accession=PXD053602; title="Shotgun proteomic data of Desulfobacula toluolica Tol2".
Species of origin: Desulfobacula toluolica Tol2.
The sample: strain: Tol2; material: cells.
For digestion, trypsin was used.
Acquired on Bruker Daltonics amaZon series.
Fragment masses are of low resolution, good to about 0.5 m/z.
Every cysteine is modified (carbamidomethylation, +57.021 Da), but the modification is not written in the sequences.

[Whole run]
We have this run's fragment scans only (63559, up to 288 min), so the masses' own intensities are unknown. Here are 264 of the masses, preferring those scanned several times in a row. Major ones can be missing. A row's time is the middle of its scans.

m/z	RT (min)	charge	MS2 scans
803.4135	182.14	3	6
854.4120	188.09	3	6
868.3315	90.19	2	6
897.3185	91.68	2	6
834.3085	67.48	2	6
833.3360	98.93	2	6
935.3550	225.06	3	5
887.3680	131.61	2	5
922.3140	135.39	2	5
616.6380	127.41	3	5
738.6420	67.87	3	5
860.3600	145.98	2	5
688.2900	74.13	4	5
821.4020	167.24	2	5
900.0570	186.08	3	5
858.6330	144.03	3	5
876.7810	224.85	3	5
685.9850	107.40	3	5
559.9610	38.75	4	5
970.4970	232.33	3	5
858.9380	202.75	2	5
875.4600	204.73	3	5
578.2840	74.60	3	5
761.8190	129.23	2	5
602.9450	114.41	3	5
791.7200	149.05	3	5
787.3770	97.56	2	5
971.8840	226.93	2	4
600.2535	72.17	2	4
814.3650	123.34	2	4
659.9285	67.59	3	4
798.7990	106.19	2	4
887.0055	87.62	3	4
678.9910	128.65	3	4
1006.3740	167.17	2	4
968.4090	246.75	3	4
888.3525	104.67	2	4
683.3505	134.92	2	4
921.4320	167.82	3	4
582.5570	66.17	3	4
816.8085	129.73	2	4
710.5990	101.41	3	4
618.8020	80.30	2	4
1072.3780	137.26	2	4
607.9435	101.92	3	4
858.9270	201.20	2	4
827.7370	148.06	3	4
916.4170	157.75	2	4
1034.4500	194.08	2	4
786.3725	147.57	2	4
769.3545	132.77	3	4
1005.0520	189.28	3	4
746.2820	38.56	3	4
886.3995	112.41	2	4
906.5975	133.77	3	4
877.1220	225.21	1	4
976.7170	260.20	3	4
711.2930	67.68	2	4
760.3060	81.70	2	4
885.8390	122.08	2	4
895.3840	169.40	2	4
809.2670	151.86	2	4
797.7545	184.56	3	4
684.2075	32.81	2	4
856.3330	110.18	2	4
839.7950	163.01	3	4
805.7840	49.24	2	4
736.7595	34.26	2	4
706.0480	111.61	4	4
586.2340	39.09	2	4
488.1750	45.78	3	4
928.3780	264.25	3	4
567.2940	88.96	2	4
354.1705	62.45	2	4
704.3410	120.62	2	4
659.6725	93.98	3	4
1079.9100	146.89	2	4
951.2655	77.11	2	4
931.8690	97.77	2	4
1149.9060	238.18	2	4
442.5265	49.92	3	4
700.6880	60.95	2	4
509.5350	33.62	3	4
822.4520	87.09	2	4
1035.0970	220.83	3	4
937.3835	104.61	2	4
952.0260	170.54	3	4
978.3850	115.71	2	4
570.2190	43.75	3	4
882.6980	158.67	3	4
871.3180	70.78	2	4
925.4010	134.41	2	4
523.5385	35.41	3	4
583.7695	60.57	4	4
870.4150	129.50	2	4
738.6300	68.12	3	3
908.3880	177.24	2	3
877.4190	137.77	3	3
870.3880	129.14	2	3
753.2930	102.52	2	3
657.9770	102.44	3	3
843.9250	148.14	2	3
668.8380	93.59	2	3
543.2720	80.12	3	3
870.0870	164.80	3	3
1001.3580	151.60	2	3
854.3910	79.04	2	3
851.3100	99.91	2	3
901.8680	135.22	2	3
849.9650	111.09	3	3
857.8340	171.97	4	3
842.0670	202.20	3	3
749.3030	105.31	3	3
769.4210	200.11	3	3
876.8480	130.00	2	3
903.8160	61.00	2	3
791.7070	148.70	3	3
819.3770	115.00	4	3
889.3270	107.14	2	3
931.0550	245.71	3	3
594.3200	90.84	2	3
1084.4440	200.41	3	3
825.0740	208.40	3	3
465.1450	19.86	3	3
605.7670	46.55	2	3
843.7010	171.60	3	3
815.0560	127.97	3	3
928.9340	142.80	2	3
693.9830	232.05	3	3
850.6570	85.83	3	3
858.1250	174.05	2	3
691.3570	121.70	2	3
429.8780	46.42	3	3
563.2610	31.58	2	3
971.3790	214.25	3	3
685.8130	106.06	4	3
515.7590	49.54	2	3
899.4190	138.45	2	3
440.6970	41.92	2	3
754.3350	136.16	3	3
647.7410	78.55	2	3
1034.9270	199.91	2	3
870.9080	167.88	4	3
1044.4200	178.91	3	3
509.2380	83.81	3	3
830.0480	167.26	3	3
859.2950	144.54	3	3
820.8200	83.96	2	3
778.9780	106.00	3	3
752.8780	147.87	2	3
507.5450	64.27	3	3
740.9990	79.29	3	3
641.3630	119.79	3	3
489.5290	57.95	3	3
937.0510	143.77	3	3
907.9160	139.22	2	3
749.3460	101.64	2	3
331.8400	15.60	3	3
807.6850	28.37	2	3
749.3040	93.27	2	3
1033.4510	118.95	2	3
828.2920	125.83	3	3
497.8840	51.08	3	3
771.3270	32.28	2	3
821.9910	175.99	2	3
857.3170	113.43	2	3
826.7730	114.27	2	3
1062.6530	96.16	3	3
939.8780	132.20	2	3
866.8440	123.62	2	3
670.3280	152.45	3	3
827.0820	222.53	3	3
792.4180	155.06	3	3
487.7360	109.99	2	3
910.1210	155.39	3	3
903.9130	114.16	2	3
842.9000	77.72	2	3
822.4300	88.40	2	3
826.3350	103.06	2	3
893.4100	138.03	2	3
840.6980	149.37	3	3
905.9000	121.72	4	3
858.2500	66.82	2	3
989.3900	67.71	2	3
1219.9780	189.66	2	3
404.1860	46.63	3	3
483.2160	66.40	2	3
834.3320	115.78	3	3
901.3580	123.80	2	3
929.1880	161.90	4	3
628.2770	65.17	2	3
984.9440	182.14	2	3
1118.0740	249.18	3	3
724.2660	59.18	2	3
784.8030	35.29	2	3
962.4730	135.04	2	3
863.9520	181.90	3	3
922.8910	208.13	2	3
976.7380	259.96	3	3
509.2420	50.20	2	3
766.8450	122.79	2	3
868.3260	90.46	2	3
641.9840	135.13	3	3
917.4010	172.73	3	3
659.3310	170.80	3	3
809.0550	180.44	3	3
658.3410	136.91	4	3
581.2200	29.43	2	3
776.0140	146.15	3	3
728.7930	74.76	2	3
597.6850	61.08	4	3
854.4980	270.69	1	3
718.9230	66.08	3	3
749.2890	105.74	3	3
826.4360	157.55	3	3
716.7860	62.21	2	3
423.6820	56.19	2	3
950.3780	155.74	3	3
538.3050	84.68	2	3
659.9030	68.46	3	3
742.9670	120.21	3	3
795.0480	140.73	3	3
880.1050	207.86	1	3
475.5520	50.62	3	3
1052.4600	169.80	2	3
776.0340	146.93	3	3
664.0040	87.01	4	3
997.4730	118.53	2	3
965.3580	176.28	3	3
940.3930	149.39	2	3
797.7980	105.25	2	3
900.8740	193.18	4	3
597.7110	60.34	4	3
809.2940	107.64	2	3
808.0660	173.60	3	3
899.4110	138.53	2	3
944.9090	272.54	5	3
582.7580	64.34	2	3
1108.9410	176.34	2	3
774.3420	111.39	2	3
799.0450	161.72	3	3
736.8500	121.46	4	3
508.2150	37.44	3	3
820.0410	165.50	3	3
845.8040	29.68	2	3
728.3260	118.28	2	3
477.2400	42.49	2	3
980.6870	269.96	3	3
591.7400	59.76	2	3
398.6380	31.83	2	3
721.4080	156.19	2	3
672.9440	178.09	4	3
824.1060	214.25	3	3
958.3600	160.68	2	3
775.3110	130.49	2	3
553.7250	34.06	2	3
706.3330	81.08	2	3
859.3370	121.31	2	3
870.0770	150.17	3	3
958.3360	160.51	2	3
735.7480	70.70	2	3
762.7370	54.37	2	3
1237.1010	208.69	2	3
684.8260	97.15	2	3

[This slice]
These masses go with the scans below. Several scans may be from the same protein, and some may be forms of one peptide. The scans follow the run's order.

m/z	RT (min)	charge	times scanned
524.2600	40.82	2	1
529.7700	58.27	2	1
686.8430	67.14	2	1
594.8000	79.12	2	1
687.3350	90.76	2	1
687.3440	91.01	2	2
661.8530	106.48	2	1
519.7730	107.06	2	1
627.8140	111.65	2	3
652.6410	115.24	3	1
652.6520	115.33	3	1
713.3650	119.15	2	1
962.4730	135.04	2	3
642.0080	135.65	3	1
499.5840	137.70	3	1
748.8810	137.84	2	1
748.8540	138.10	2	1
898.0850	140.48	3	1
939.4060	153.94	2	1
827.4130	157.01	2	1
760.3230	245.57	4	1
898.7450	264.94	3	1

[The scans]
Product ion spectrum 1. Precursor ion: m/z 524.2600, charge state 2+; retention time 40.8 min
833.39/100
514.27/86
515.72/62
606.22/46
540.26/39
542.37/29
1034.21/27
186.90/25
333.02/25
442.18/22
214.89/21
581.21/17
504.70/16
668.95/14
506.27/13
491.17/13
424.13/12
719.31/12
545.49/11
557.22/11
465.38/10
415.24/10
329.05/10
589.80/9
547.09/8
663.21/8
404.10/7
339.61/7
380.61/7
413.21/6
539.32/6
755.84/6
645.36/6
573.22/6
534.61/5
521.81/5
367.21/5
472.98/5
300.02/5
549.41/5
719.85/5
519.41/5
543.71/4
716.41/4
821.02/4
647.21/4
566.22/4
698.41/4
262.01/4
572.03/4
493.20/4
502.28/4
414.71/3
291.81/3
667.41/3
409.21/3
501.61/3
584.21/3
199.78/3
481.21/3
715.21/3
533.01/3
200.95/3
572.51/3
Annotation:
* 333.02 = y3
* 404.10 = y4
* 491.17 = y5
* 606.22 = y6
* 719.31 = y7
* 833.39 = y8
* 329.05 = b3
* 442.18 = b4
* 557.22 = b5
* 715.21 = b7
* 424.13 = b4-H2O
* 540.26 = b5-NH3
Candidates, best first: {"TLNLDSAGTR": "99%"}

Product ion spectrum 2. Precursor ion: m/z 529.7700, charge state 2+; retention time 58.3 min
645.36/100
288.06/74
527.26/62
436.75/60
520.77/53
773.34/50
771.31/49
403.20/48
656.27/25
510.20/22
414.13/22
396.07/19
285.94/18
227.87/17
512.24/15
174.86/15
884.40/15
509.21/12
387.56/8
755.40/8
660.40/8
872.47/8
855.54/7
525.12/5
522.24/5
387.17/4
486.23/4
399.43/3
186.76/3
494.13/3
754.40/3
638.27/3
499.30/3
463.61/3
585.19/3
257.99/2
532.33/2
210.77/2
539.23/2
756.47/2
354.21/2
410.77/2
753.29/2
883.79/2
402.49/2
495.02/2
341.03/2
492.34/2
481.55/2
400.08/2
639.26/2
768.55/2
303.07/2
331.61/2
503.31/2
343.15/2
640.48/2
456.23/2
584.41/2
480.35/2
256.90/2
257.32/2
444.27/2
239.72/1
Annotation:
* 288.06 = y2
* 403.20 = y3
* 532.33 = y4
* 645.36 = y5
* 773.34 = y6
* 387.56 = y6++
* 872.47 = y7
* 436.75 = y7++
* 494.13 = y8++
* 285.94 = b3
* 414.13 = b4
* 527.26 = b5
* 656.27 = b6
* 771.31 = b7
* 884.40 = b8
* 755.40 = y6-H2O
* 396.07 = b4-H2O
* 509.21 = b5-H2O
* 510.20 = b5-NH3
* 638.27 = b6-H2O
* 754.40 = b7-NH3
* 499.30 = a5
* 520.77 = prec-H2O++
* 756.47 = y6-H2O isotope
Candidates, best first: {"ADVQIEDIR": "99%"}

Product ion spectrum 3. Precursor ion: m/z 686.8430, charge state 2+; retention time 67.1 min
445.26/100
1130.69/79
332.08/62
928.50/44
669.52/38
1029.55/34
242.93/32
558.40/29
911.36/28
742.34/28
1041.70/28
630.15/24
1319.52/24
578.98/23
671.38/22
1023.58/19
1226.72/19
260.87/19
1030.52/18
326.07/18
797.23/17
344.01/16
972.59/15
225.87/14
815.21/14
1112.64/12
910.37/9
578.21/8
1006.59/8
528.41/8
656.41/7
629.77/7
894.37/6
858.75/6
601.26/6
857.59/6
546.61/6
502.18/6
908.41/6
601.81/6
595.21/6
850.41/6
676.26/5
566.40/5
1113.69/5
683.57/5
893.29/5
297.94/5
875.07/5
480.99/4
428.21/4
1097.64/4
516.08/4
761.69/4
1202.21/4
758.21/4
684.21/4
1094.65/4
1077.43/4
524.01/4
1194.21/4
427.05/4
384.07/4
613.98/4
Annotation:
* 260.87 = y2
* 332.08 = y3
* 445.26 = y4
* 558.40 = y5
* 671.38 = y6
* 742.34 = y7
* 857.59 = y8
* 972.59 = y9
* 1029.55 = y10
* 1130.69 = y11
* 630.15 = y13++
* 242.93 = b3
* 344.01 = b4
* 516.08 = b6
* 815.21 = b9
* 928.50 = b10
* 1041.70 = b11
* 1112.64 = b12
* 1226.72 = b13
* 428.21 = y4-NH3
* 225.87 = b3-NH3
* 326.07 = b4-H2O
* 384.07 = b5-NH3
* 684.21 = b8-H2O
* 797.23 = b9-H2O
* 910.37 = b10-H2O
* 911.36 = b10-NH3
* 1023.58 = b11-H2O
* 1094.65 = b12-H2O
* 1030.52 = y10 isotope
Candidates, best first: {"NGATGDDALILANK": "99%"}

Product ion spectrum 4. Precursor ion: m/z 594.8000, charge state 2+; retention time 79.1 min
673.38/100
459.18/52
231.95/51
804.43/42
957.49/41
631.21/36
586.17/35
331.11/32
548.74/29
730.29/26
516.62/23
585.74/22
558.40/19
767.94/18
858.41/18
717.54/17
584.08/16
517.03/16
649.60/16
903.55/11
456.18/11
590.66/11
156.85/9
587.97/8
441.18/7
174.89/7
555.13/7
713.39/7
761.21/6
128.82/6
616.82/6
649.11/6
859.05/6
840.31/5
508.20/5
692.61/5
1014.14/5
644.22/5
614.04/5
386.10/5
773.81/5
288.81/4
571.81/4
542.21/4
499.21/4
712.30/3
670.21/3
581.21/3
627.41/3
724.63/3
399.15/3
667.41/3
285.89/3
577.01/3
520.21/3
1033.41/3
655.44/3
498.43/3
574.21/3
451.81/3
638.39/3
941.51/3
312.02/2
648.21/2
Annotation:
* 231.95 = y2
* 331.11 = y3
* 459.18 = y4
* 558.40 = y5
* 673.38 = y6
* 804.43 = y7
* 903.55 = y8
* 517.03 = y9++
* 631.21 = b6
* 730.29 = b7
* 858.41 = b8
* 957.49 = b9
* 441.18 = y4-H2O
* 655.44 = y6-H2O
* 712.30 = b7-H2O
* 840.31 = b8-H2O
* 586.17 = prec-H2O++
Candidates, best first: {"GVEVMDVQVGR": "99%"}

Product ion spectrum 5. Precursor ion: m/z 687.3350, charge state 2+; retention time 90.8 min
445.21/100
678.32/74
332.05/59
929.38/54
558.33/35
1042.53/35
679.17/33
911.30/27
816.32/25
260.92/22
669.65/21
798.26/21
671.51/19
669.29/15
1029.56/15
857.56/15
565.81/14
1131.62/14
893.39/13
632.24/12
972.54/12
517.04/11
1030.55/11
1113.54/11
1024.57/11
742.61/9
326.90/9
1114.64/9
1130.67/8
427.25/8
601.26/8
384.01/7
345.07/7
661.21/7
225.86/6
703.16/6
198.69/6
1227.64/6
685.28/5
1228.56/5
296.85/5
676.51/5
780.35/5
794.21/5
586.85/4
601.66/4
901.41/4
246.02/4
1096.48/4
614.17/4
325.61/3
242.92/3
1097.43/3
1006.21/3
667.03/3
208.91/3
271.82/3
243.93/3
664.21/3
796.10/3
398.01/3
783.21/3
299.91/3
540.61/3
Compared with scan 3, the neutral mass is about 0.98 Da heavier. Recurring here: scan 3's y4, y5, y6, y7, y8, y9, y10 and y11.
Annotation:
* 332.05 = y3
* 445.21 = y4
* 558.33 = y5
* 671.51 = y6
* 742.61 = y7
* 857.56 = y8
* 972.54 = y9
* 1029.56 = y10
* 1130.67 = y11
* 565.81 = y11++
* 601.26 = y12++
* 345.07 = b4
* 517.04 = b6
* 632.24 = b7
* 703.16 = b8
* 816.32 = b9
* 929.38 = b10
* 1042.53 = b11
* 1113.54 = b12
* 1227.64 = b13
* 427.25 = y4-H2O
* 614.17 = b7-H2O
* 685.28 = b8-H2O
* 798.26 = b9-H2O
* 1024.57 = b11-H2O
* 1096.48 = b12-NH3
* 901.41 = a10
* 678.32 = prec-H2O++
* 1030.55 = y10 isotope
* 1114.64 = b12 isotope
* 1228.56 = b13 isotope
Candidates, best first: {"N[Deamidated]GATGDDALILANK": "99%"}

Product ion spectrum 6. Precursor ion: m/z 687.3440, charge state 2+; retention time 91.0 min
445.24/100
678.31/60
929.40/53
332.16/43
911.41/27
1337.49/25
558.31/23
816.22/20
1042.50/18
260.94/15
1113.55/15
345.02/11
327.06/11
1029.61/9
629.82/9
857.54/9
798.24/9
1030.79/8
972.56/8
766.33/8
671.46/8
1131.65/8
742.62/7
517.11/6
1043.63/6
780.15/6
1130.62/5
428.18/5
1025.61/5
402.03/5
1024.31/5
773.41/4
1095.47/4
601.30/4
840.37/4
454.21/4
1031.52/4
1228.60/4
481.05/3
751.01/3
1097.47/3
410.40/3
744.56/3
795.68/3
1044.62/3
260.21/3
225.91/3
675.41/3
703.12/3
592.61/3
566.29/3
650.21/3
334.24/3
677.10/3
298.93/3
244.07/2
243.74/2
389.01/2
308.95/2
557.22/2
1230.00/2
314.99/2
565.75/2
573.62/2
Same precursor as scan 5 and at about the same time. The peaks in common include that scan's y5, y6, y8, y9, y10, y11, y11++ and y12++.
Annotation:
* 260.94 = y2
* 332.16 = y3
* 445.24 = y4
* 558.31 = y5
* 671.46 = y6
* 857.54 = y8
* 972.56 = y9
* 1029.61 = y10
* 1130.62 = y11
* 565.75 = y11++
* 601.30 = y12++
* 629.82 = y13++
* 345.02 = b4
* 402.03 = b5
* 517.11 = b6
* 703.12 = b8
* 816.22 = b9
* 929.40 = b10
* 1042.50 = b11
* 1113.55 = b12
* 428.18 = y4-NH3
* 840.37 = y8-NH3
* 327.06 = b4-H2O
* 798.24 = b9-H2O
* 911.41 = b10-H2O
* 1095.47 = b12-H2O
* 678.31 = prec-H2O++
* 1043.63 = b11 isotope
Candidates, best first: {"N[Deamidated]GATGDDALILANK": "99%"}

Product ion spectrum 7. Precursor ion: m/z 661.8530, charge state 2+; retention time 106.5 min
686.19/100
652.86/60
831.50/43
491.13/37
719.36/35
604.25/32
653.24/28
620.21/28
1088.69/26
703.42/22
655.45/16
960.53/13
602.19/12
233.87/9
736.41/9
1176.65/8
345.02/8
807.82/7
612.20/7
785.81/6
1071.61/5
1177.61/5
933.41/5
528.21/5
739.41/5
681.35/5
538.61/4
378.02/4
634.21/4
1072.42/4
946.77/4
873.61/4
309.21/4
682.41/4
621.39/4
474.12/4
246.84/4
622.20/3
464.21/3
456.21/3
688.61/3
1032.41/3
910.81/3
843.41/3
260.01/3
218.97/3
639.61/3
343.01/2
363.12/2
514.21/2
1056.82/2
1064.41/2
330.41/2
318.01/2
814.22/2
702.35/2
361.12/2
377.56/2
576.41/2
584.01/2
Annotation:
* 233.87 = y2
* 363.12 = y3
* 620.21 = y5
* 719.36 = y6
* 378.02 = b3
* 491.13 = b4
* 604.25 = b5
* 703.42 = b6
* 831.50 = b7
* 960.53 = b8
* 1176.65 = b10
* 602.19 = y5-H2O
* 702.35 = y6-NH3
* 1071.61 = b9-H2O
* 652.86 = prec-H2O++
* 621.39 = y5 isotope
* 1177.61 = b10 isotope
Candidates, best first: {"VFMILVQEESK": "99%"}

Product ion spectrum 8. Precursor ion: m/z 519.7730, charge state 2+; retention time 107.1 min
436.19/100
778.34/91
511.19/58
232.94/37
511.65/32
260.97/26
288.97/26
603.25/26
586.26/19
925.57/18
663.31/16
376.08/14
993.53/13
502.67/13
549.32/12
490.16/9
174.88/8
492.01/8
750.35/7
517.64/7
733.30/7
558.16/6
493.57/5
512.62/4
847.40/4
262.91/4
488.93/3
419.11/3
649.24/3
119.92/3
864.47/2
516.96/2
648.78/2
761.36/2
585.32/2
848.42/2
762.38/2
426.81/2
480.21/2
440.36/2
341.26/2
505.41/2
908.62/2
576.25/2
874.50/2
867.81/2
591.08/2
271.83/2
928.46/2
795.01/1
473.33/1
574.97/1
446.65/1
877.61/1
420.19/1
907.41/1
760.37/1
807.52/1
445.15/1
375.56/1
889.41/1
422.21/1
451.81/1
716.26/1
Annotation:
* 288.97 = y2
* 436.19 = y3
* 549.32 = y4
* 663.31 = y5
* 778.34 = y6
* 925.57 = y7
* 260.97 = b2
* 376.08 = b3
* 490.16 = b4
* 603.25 = b5
* 750.35 = b6
* 864.47 = b7
* 419.11 = y3-NH3
* 761.36 = y6-NH3
* 585.32 = b5-H2O
* 586.26 = b5-NH3
* 733.30 = b6-NH3
* 847.40 = b7-NH3
* 232.94 = a2
* 511.19 = prec-H2O++
* 511.65 = prec-NH3++
* 119.92 = imm. F
* 848.42 = b7-NH3 isotope
Candidates, best first: {"IFDNLFNR": "99%"}

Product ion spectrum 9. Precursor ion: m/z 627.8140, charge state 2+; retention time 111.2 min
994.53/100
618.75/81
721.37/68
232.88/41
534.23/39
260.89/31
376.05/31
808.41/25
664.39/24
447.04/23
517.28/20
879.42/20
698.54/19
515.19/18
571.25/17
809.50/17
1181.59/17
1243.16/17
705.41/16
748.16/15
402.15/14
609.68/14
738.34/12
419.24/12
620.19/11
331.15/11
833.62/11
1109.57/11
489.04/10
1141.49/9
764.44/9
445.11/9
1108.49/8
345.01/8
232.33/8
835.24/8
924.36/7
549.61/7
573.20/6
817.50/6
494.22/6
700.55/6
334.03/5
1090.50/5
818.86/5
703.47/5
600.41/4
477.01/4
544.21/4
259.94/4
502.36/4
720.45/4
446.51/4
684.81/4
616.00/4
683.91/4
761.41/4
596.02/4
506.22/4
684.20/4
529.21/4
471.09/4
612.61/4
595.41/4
Annotation:
* 331.15 = y3
* 402.15 = y4
* 517.28 = y5
* 664.39 = y6
* 721.37 = y7
* 808.41 = y8
* 879.42 = y9
* 994.53 = y10
* 1141.49 = y11
* 571.25 = y11++
* 376.05 = b3
* 534.23 = b5
* 738.34 = b7
* 924.36 = b9
* 1108.49 = b11
* 703.47 = y7-H2O
* 573.20 = b6-H2O
* 720.45 = b7-H2O
* 835.24 = b8-H2O
* 1090.50 = b11-H2O
* 419.24 = a4
* 506.22 = a5
* 618.75 = prec-H2O++
Candidates, best first: {"IFDASGFDAALK": "99%"}

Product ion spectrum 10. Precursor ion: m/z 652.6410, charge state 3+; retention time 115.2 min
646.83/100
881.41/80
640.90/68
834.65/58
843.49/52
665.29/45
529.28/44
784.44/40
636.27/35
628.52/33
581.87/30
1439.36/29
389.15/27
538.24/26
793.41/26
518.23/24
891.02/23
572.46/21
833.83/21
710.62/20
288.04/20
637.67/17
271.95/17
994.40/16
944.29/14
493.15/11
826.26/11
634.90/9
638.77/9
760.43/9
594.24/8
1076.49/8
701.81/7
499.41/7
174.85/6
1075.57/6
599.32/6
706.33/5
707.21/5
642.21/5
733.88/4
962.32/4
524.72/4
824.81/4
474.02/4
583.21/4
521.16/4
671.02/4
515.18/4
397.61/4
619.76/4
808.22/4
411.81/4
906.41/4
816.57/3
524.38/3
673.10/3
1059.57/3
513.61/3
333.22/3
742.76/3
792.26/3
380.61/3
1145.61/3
Annotation:
* 288.04 = y2
* 389.15 = y3
* 518.23 = y4
* 665.29 = y5
* 333.22 = y5++
* 397.61 = y6++
* 881.41 = y7
* 994.40 = y8
* 792.26 = y14++
* 271.95 = b3
* 474.02 = b5
* 760.43 = b8
* 962.32 = b10
* 1075.57 = b11
* 538.24 = b11++
* 581.87 = b12++
* 784.44 = b15++
* 834.65 = b16++
* 833.83 = y15-H2O++
* 944.29 = b10-H2O
* 529.28 = b11-H2O++
* 710.62 = b14-H2O++
* 637.67 = b13-H2O++ or b13-NH3++
* 826.26 = b16-H2O++ or b16-NH3++
Candidates, best first: {"DGVTTTNATTISEFETIR": "99%"}

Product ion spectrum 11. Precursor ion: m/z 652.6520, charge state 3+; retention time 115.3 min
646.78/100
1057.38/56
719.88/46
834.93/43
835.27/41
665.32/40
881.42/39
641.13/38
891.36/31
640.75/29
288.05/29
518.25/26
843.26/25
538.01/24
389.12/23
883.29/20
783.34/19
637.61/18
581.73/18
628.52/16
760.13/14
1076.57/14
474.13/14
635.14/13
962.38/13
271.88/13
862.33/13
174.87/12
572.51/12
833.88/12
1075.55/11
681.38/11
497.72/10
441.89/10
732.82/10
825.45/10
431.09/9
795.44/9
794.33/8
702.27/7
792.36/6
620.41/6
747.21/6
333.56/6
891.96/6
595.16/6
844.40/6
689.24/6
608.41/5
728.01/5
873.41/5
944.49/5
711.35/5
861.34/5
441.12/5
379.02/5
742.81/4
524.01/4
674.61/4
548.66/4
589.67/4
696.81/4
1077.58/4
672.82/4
Same precursor as scan 10 and at about the same time. Recurring here: that scan's b12++, b16++, y2, y3, y4, y5, y7 and y14++.
Annotation:
* 288.05 = y2
* 389.12 = y3
* 518.25 = y4
* 665.32 = y5
* 794.33 = y6
* 881.42 = y7
* 441.12 = y7++
* 497.72 = y8++
* 792.36 = y14++
* 474.13 = b5
* 689.24 = b7
* 760.13 = b8
* 861.34 = b9
* 431.09 = b9++
* 962.38 = b10
* 1075.55 = b11
* 581.73 = b12++
* 719.88 = b14++
* 834.93 = b16++
* 891.36 = b17++
* 732.82 = y13-H2O++
* 783.34 = y14-H2O++
* 833.88 = y15-H2O++
* 843.26 = y15++ or b9-H2O
Candidates, best first: {"DGVTTTNATTISEFETIR": "99%"}

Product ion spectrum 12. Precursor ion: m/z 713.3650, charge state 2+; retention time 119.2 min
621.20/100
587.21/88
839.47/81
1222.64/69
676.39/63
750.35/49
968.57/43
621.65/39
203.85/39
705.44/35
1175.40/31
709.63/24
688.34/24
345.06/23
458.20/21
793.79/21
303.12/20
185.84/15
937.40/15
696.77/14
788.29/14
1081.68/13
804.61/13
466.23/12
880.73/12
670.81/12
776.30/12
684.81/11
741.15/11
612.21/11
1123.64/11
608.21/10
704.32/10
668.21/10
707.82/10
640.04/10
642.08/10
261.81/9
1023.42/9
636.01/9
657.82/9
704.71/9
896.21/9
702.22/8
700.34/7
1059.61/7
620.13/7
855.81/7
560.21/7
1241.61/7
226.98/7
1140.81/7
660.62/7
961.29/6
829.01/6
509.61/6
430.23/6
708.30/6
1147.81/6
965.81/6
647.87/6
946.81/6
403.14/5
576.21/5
Annotation:
* 303.12 = y3
* 466.23 = y4
* 676.39 = y6
* 839.47 = y7
* 968.57 = y8
* 1081.68 = y9
* 1241.61 = y10
* 621.20 = y10++
* 345.06 = b3
* 458.20 = b4
* 587.21 = b5
* 750.35 = b6
* 1123.64 = b9
* 1222.64 = b10
* 430.23 = a4
* 704.32 = prec-H2O++
Candidates, best first: {"ALCIEYPLYVGK": "99%"}

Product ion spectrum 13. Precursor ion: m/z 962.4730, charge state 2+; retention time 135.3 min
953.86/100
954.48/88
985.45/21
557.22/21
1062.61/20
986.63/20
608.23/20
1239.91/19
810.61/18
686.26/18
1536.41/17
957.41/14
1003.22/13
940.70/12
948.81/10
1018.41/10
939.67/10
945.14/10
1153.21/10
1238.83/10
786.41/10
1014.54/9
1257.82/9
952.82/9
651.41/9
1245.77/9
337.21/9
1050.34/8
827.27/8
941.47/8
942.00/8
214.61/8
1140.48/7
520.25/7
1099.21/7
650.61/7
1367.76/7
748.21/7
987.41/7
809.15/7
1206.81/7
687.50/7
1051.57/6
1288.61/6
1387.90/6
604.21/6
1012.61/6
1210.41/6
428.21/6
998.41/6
Annotation:
* 608.23 = y5
* 1367.76 = y12
* 428.21 = b4
* 557.22 = b5
* 686.26 = b6
* 985.45 = b9
* 520.25 = y4-NH3
* 957.41 = a9
* 1288.61 = a12
* 953.86 = prec-H2O++
* 954.48 = prec-NH3++
Candidates, best first: {"AVTREEVAELFAATFNR": "99%"}

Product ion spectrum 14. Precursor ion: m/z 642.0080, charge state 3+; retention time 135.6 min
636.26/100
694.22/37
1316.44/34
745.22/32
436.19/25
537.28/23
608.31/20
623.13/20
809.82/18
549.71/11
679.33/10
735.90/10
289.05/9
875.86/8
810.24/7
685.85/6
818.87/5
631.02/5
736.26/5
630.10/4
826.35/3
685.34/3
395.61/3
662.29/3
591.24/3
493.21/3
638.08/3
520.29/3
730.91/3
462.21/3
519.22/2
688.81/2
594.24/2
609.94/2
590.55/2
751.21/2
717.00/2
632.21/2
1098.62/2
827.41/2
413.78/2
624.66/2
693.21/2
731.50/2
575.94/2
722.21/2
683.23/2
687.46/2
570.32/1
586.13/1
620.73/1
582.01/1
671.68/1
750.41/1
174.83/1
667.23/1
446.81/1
Annotation:
* 289.05 = y2
* 436.19 = y3
* 537.28 = y4
* 608.31 = y5
* 679.33 = y6
* 826.35 = y7
* 493.21 = b9++
* 1098.62 = b10
* 549.71 = b10++
* 623.13 = b11++
* 1316.44 = b12
* 694.22 = b13++
* 745.22 = b14++
* 875.86 = b16++
* 519.22 = y4-H2O
* 520.29 = y4-NH3
* 591.24 = y5-NH3
* 662.29 = y6-NH3
* 685.34 = b13-H2O++
* 735.90 = b14-H2O++
* 809.82 = b15-NH3++ or b15-H2O++
* 636.26 = prec-H2O+++
* 827.41 = y7 isotope
Candidates, best first: {"AVTREEVAELFAATFNR": "99%"}

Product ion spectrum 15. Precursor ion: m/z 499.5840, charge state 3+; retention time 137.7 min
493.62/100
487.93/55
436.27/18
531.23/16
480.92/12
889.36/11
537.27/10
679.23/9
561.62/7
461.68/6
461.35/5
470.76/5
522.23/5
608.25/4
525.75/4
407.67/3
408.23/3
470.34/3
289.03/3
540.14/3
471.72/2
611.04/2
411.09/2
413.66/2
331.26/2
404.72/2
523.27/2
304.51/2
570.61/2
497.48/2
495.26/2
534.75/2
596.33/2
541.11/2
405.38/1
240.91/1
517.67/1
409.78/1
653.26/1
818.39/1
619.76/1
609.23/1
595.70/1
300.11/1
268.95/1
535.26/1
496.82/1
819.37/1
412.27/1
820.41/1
Compared with scan 14, the neutral mass is about 427.27 Da lighter. Shared peaks include scan 14's y2, y3, y4, y5 and y6. Moved by the same mass, divided by the ion's charge: that scan's b12 to 889.36 (b8 here), b13++ to 480.92 (b9++ here), b14++ to 531.23 (b10++ here).
Annotation:
* 289.03 = y2
* 436.27 = y3
* 537.27 = y4
* 608.25 = y5
* 679.23 = y6
* 413.66 = y7++
* 470.34 = y8++
* 889.36 = b8
* 480.92 = b9++
* 531.23 = b10++
* 331.26 = y6-H2O++
* 404.72 = y7-H2O++
* 461.35 = y8-H2O++
* 525.75 = y9-H2O++
* 411.09 = b4-H2O
* 540.14 = b5-H2O
* 522.23 = b10-H2O++
* 493.62 = prec-H2O+++
* 609.23 = y5 isotope
Candidates, best first: {"EEVAELFAATFNR": "99%"}

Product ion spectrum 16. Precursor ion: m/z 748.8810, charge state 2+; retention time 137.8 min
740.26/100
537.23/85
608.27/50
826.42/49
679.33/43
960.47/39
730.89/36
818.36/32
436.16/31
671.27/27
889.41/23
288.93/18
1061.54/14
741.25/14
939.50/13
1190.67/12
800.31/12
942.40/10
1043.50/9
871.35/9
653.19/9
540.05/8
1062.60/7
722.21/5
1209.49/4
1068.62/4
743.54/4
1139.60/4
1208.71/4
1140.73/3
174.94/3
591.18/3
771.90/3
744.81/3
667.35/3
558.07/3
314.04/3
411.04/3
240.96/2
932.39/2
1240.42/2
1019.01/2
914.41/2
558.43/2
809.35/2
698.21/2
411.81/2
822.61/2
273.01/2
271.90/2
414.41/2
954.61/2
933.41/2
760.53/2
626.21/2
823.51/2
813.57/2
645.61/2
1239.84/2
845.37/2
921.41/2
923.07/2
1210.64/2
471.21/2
The same neutral mass as scan 15, in a different charge state and at about the same time. Recurring here: that scan's b8, y3, y4, y5 and y6.
Annotation:
* 174.94 = y1
* 436.16 = y3
* 537.23 = y4
* 608.27 = y5
* 679.33 = y6
* 826.42 = y7
* 939.50 = y8
* 1068.62 = y9
* 1139.60 = y10
* 558.07 = b5
* 671.27 = b6
* 818.36 = b7
* 889.41 = b8
* 960.47 = b9
* 1061.54 = b10
* 1208.71 = b11
* 591.18 = y5-NH3
* 809.35 = y7-NH3
* 240.96 = b2-H2O
* 411.04 = b4-H2O
* 540.05 = b5-H2O
* 653.19 = b6-H2O
* 800.31 = b7-H2O
* 871.35 = b8-H2O
* 942.40 = b9-H2O
* 1043.50 = b10-H2O
* 1190.67 = b11-H2O
* 932.39 = a9
* 740.26 = prec-H2O++
* 1062.60 = b10 isotope
Candidates, best first: {"EEVAELFAATFNR": "99%"}

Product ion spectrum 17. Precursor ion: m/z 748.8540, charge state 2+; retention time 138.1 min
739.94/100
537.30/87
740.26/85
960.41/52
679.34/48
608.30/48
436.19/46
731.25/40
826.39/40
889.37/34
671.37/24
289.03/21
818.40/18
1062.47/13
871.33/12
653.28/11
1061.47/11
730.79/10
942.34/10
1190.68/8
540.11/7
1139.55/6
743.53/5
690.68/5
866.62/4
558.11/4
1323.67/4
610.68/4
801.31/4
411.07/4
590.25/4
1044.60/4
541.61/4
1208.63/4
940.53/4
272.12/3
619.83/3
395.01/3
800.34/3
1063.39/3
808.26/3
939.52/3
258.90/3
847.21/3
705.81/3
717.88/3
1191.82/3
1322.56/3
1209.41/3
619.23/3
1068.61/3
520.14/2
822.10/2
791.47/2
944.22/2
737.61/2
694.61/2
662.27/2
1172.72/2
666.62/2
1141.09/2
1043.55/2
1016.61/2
The same neutral mass as scan 15, at another charge and at about the same time. Shared peaks include scan 15's b8, y2, y3, y4, y5 and y6.
Annotation:
* 289.03 = y2
* 436.19 = y3
* 537.30 = y4
* 608.30 = y5
* 679.34 = y6
* 826.39 = y7
* 939.52 = y8
* 1068.61 = y9
* 1139.55 = y10
* 619.83 = y11++
* 558.11 = b5
* 671.37 = b6
* 818.40 = b7
* 889.37 = b8
* 960.41 = b9
* 1061.47 = b10
* 1208.63 = b11
* 1322.56 = b12
* 272.12 = y2-NH3
* 520.14 = y4-NH3
* 590.25 = y5-H2O
* 662.27 = y6-NH3
* 411.07 = b4-H2O
* 540.11 = b5-H2O
* 653.28 = b6-H2O
* 800.34 = b7-H2O
* 871.33 = b8-H2O
* 942.34 = b9-H2O
* 1043.55 = b10-H2O
* 1190.68 = b11-H2O
* 739.94 = prec-H2O++
* 1191.82 = b11-H2O isotope
Candidates, best first: {"EEVAELFAATFNR": "99%"}

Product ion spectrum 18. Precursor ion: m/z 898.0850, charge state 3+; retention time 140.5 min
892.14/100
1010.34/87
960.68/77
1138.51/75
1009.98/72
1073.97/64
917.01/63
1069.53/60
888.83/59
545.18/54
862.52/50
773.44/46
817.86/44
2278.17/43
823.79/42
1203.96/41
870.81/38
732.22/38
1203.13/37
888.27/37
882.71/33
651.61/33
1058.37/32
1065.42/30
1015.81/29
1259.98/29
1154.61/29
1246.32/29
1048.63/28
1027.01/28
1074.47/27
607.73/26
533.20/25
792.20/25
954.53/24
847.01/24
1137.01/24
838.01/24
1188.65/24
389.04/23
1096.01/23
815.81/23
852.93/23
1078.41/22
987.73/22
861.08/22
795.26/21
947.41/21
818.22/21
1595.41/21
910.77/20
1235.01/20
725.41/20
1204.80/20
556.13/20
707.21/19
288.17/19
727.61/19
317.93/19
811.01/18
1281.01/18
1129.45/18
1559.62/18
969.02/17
Annotation:
* 288.17 = y2
* 773.44 = y6
* 987.73 = y8
* 1058.37 = y9
* 607.73 = y10++
* 651.61 = y11++
* 823.79 = y14++
* 917.01 = y15++
* 1010.34 = y16++
* 1073.97 = y17++
* 1138.51 = y18++
* 1281.01 = y21++
* 317.93 = b3
* 817.86 = b13++
* 910.77 = b15++
* 960.68 = b16++
* 1203.13 = b20++
* 1259.98 = b21++
* 707.21 = y12-H2O++ or y12-NH3++
* 1015.81 = b17-H2O++ or b17-NH3++
* 1129.45 = b9-H2O or y18-H2O++
* 892.14 = prec-H2O+++
Candidates, best first: {"MADVEQWWTDESRADVQIEDIR": "99%"}

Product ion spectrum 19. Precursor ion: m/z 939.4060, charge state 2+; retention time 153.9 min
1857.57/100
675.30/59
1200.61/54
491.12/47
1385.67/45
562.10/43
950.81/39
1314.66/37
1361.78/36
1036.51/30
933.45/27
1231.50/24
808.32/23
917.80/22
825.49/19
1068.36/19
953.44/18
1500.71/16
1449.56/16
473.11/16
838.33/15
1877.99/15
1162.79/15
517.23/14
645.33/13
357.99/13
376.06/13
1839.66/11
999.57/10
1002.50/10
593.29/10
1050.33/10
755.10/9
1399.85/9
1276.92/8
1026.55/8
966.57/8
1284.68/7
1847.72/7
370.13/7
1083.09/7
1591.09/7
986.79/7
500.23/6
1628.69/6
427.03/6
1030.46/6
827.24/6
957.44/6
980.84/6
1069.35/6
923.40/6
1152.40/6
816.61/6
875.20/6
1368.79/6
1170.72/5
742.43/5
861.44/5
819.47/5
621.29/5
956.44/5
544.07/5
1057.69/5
Annotation:
* 376.06 = y3
* 491.12 = y4
* 562.10 = y5
* 675.30 = y6
* 838.33 = y7
* 953.44 = y8
* 1068.36 = y9
* 1231.50 = y10
* 1449.56 = y12
* 645.33 = b6
* 808.32 = b7
* 923.40 = b8
* 1314.66 = b11
* 1385.67 = b12
* 1500.71 = b13
* 1628.69 = b14
* 473.11 = y4-H2O
* 1050.33 = y9-H2O
* 1069.35 = y9 isotope
Candidates, best first: {"LALESMYDDYLADQDN picked at isotope +2": "99%"}

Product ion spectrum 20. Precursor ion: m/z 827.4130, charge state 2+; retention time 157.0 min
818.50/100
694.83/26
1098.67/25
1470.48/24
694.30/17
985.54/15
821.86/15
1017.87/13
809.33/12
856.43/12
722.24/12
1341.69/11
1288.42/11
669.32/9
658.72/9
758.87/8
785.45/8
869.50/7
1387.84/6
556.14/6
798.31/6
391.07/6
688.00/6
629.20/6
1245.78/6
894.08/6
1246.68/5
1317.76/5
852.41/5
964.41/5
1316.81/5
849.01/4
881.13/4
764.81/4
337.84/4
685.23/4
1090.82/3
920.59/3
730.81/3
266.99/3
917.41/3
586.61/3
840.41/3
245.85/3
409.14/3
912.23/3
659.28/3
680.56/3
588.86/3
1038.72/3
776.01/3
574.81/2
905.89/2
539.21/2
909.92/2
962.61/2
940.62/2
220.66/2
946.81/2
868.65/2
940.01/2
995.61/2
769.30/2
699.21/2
Compared with scan 14, this peptide measures about 270.19 Da lighter. Shared peaks include that scan's b10 and b12. Shifted by that mass: scan 14's y4 to 266.99 (y2 here), y6 to 409.14 (y4 here), y7 to 556.14 (y5 here).
Annotation:
* 266.99 = y2
* 409.14 = y4
* 556.14 = y5
* 798.31 = y7
* 869.50 = y8
* 785.45 = b7
* 856.43 = b8
* 985.54 = b9
* 1098.67 = b10
* 1245.78 = b11
* 1316.81 = b12
* 1387.84 = b13
* 694.83 = b13++
* 669.32 = y6 or b6-NH3
* 818.50 = prec-H2O++
* 1246.68 = b11 isotope
Candidates, best first: {"AVTREEVAELFAATF": "99%"}

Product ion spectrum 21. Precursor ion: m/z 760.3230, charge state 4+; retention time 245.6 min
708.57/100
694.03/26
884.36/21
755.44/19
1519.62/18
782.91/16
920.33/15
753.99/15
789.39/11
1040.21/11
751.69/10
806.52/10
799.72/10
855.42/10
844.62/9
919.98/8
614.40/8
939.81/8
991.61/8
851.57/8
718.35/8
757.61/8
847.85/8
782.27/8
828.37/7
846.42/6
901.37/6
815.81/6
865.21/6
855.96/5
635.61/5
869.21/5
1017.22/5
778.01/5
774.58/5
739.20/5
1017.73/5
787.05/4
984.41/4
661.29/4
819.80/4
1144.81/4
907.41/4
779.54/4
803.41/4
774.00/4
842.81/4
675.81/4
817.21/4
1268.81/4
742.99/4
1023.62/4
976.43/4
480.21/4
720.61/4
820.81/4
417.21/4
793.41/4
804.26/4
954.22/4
Annotation: nothing assigned
Candidates, best first: no confident match

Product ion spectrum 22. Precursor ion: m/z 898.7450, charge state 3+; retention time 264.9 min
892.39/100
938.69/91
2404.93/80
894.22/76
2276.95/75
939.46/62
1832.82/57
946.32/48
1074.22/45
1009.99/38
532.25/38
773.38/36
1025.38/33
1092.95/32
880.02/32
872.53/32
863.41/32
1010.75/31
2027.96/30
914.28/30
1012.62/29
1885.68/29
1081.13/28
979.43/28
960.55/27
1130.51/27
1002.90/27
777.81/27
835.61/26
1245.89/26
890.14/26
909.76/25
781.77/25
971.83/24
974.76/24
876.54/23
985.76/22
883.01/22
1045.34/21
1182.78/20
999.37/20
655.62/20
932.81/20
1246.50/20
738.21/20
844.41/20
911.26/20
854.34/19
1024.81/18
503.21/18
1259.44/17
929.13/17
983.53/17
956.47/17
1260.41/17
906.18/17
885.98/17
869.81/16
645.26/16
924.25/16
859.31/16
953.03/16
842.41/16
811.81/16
Annotation:
* 532.25 = y4
* 645.26 = y5
* 773.38 = y6
* 872.53 = y7
* 1832.82 = y15
* 1009.99 = y16++
* 1074.22 = y17++
* 1245.89 = y20++
* 911.26 = b15++
* 960.55 = b16++
* 1024.81 = b17++
* 1081.13 = b18++
* 2404.93 = b20
* 1259.44 = b21++
* 842.41 = b7-H2O
* 844.41 = b14-H2O++
* 854.34 = y21+++ or y7-H2O
* 1130.51 = b9-NH3 or y18-NH3++
* 892.39 = prec-H2O+++
Candidates, best first: {"MADVEQWWTDESRADVQIEDIR picked at isotope +2": "80%", "MADVEQ[Deamidated]WWTDESRADVQIEDIR picked at isotope +1": "5%"}
Deamidation and a 13C precursor both add about 1 Da.

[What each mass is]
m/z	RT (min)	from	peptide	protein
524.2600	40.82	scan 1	TLNLDSAGTR	DUF4214 domain-containing protein (K0NFB3)
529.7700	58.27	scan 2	ADVQIEDIR	DUF4214 domain-containing protein (K0NFB3)
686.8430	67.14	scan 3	NGATGDDALILANK	DUF4214 domain-containing protein (K0NFB3)
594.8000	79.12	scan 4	GVEVMDVQVGR	DUF4214 domain-containing protein (K0NFB3)
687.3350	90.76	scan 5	N[Deamidated]GATGDDALILANK	DUF4214 domain-containing protein (K0NFB3)
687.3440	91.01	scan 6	N[Deamidated]GATGDDALILANK	DUF4214 domain-containing protein (K0NFB3)
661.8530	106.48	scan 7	VFMILVQEESK	rbr4
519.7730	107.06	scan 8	IFDNLFNR	DUF4214 domain-containing protein (K0NFB3)
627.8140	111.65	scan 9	IFDASGFDAALK	DUF4214 domain-containing protein (K0NFB3)
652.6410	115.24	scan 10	DGVTTTNATTISEFETIR	DUF4214 domain-containing protein (K0NFB3)
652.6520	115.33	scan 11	DGVTTTNATTISEFETIR	DUF4214 domain-containing protein (K0NFB3)
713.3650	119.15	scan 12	ALCIEYPLYVGK	glyA
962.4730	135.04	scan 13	AVTREEVAELFAATFNR	DUF4214 domain-containing protein (K0NFB3)
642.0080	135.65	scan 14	AVTREEVAELFAATFNR	DUF4214 domain-containing protein (K0NFB3)
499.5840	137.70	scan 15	EEVAELFAATFNR	DUF4214 domain-containing protein (K0NFB3)
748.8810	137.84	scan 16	EEVAELFAATFNR	DUF4214 domain-containing protein (K0NFB3)
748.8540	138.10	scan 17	EEVAELFAATFNR	DUF4214 domain-containing protein (K0NFB3)
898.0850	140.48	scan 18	MADVEQWWTDESRADVQIEDIR	DUF4214 domain-containing protein (K0NFB3)
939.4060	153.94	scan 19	LALESMYDDYLADQDN picked at isotope +2	rbr4
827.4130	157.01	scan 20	AVTREEVAELFAATF	DUF4214 domain-containing protein (K0NFB3)
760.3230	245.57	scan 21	unknown	-
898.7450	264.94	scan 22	MADVEQWWTDESRADVQIEDIR picked at isotope +2 (uncertain)	DUF4214 domain-containing protein (K0NFB3)

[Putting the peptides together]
- Scans 1, 2, 3, 4, 5, 6, 8, 9, 10, 11, 13, 14, 15, 16, 17, 18, 20 and 22: 11 peptides of DUF4214 domain-containing protein (TOL2_C14170, K0NFB3). These scans cover residues 2-18, 68-75, 105-118, 268-289, 475-485, 556-567, 842-851 and 947-964 of its 1448 residues.
- Scans 7 and 19: 2 peptides of Rbr4: rubrerythrin (rbr4, K0N7E9). These scans cover residues 125-135 and 138-153 of its 153 residues.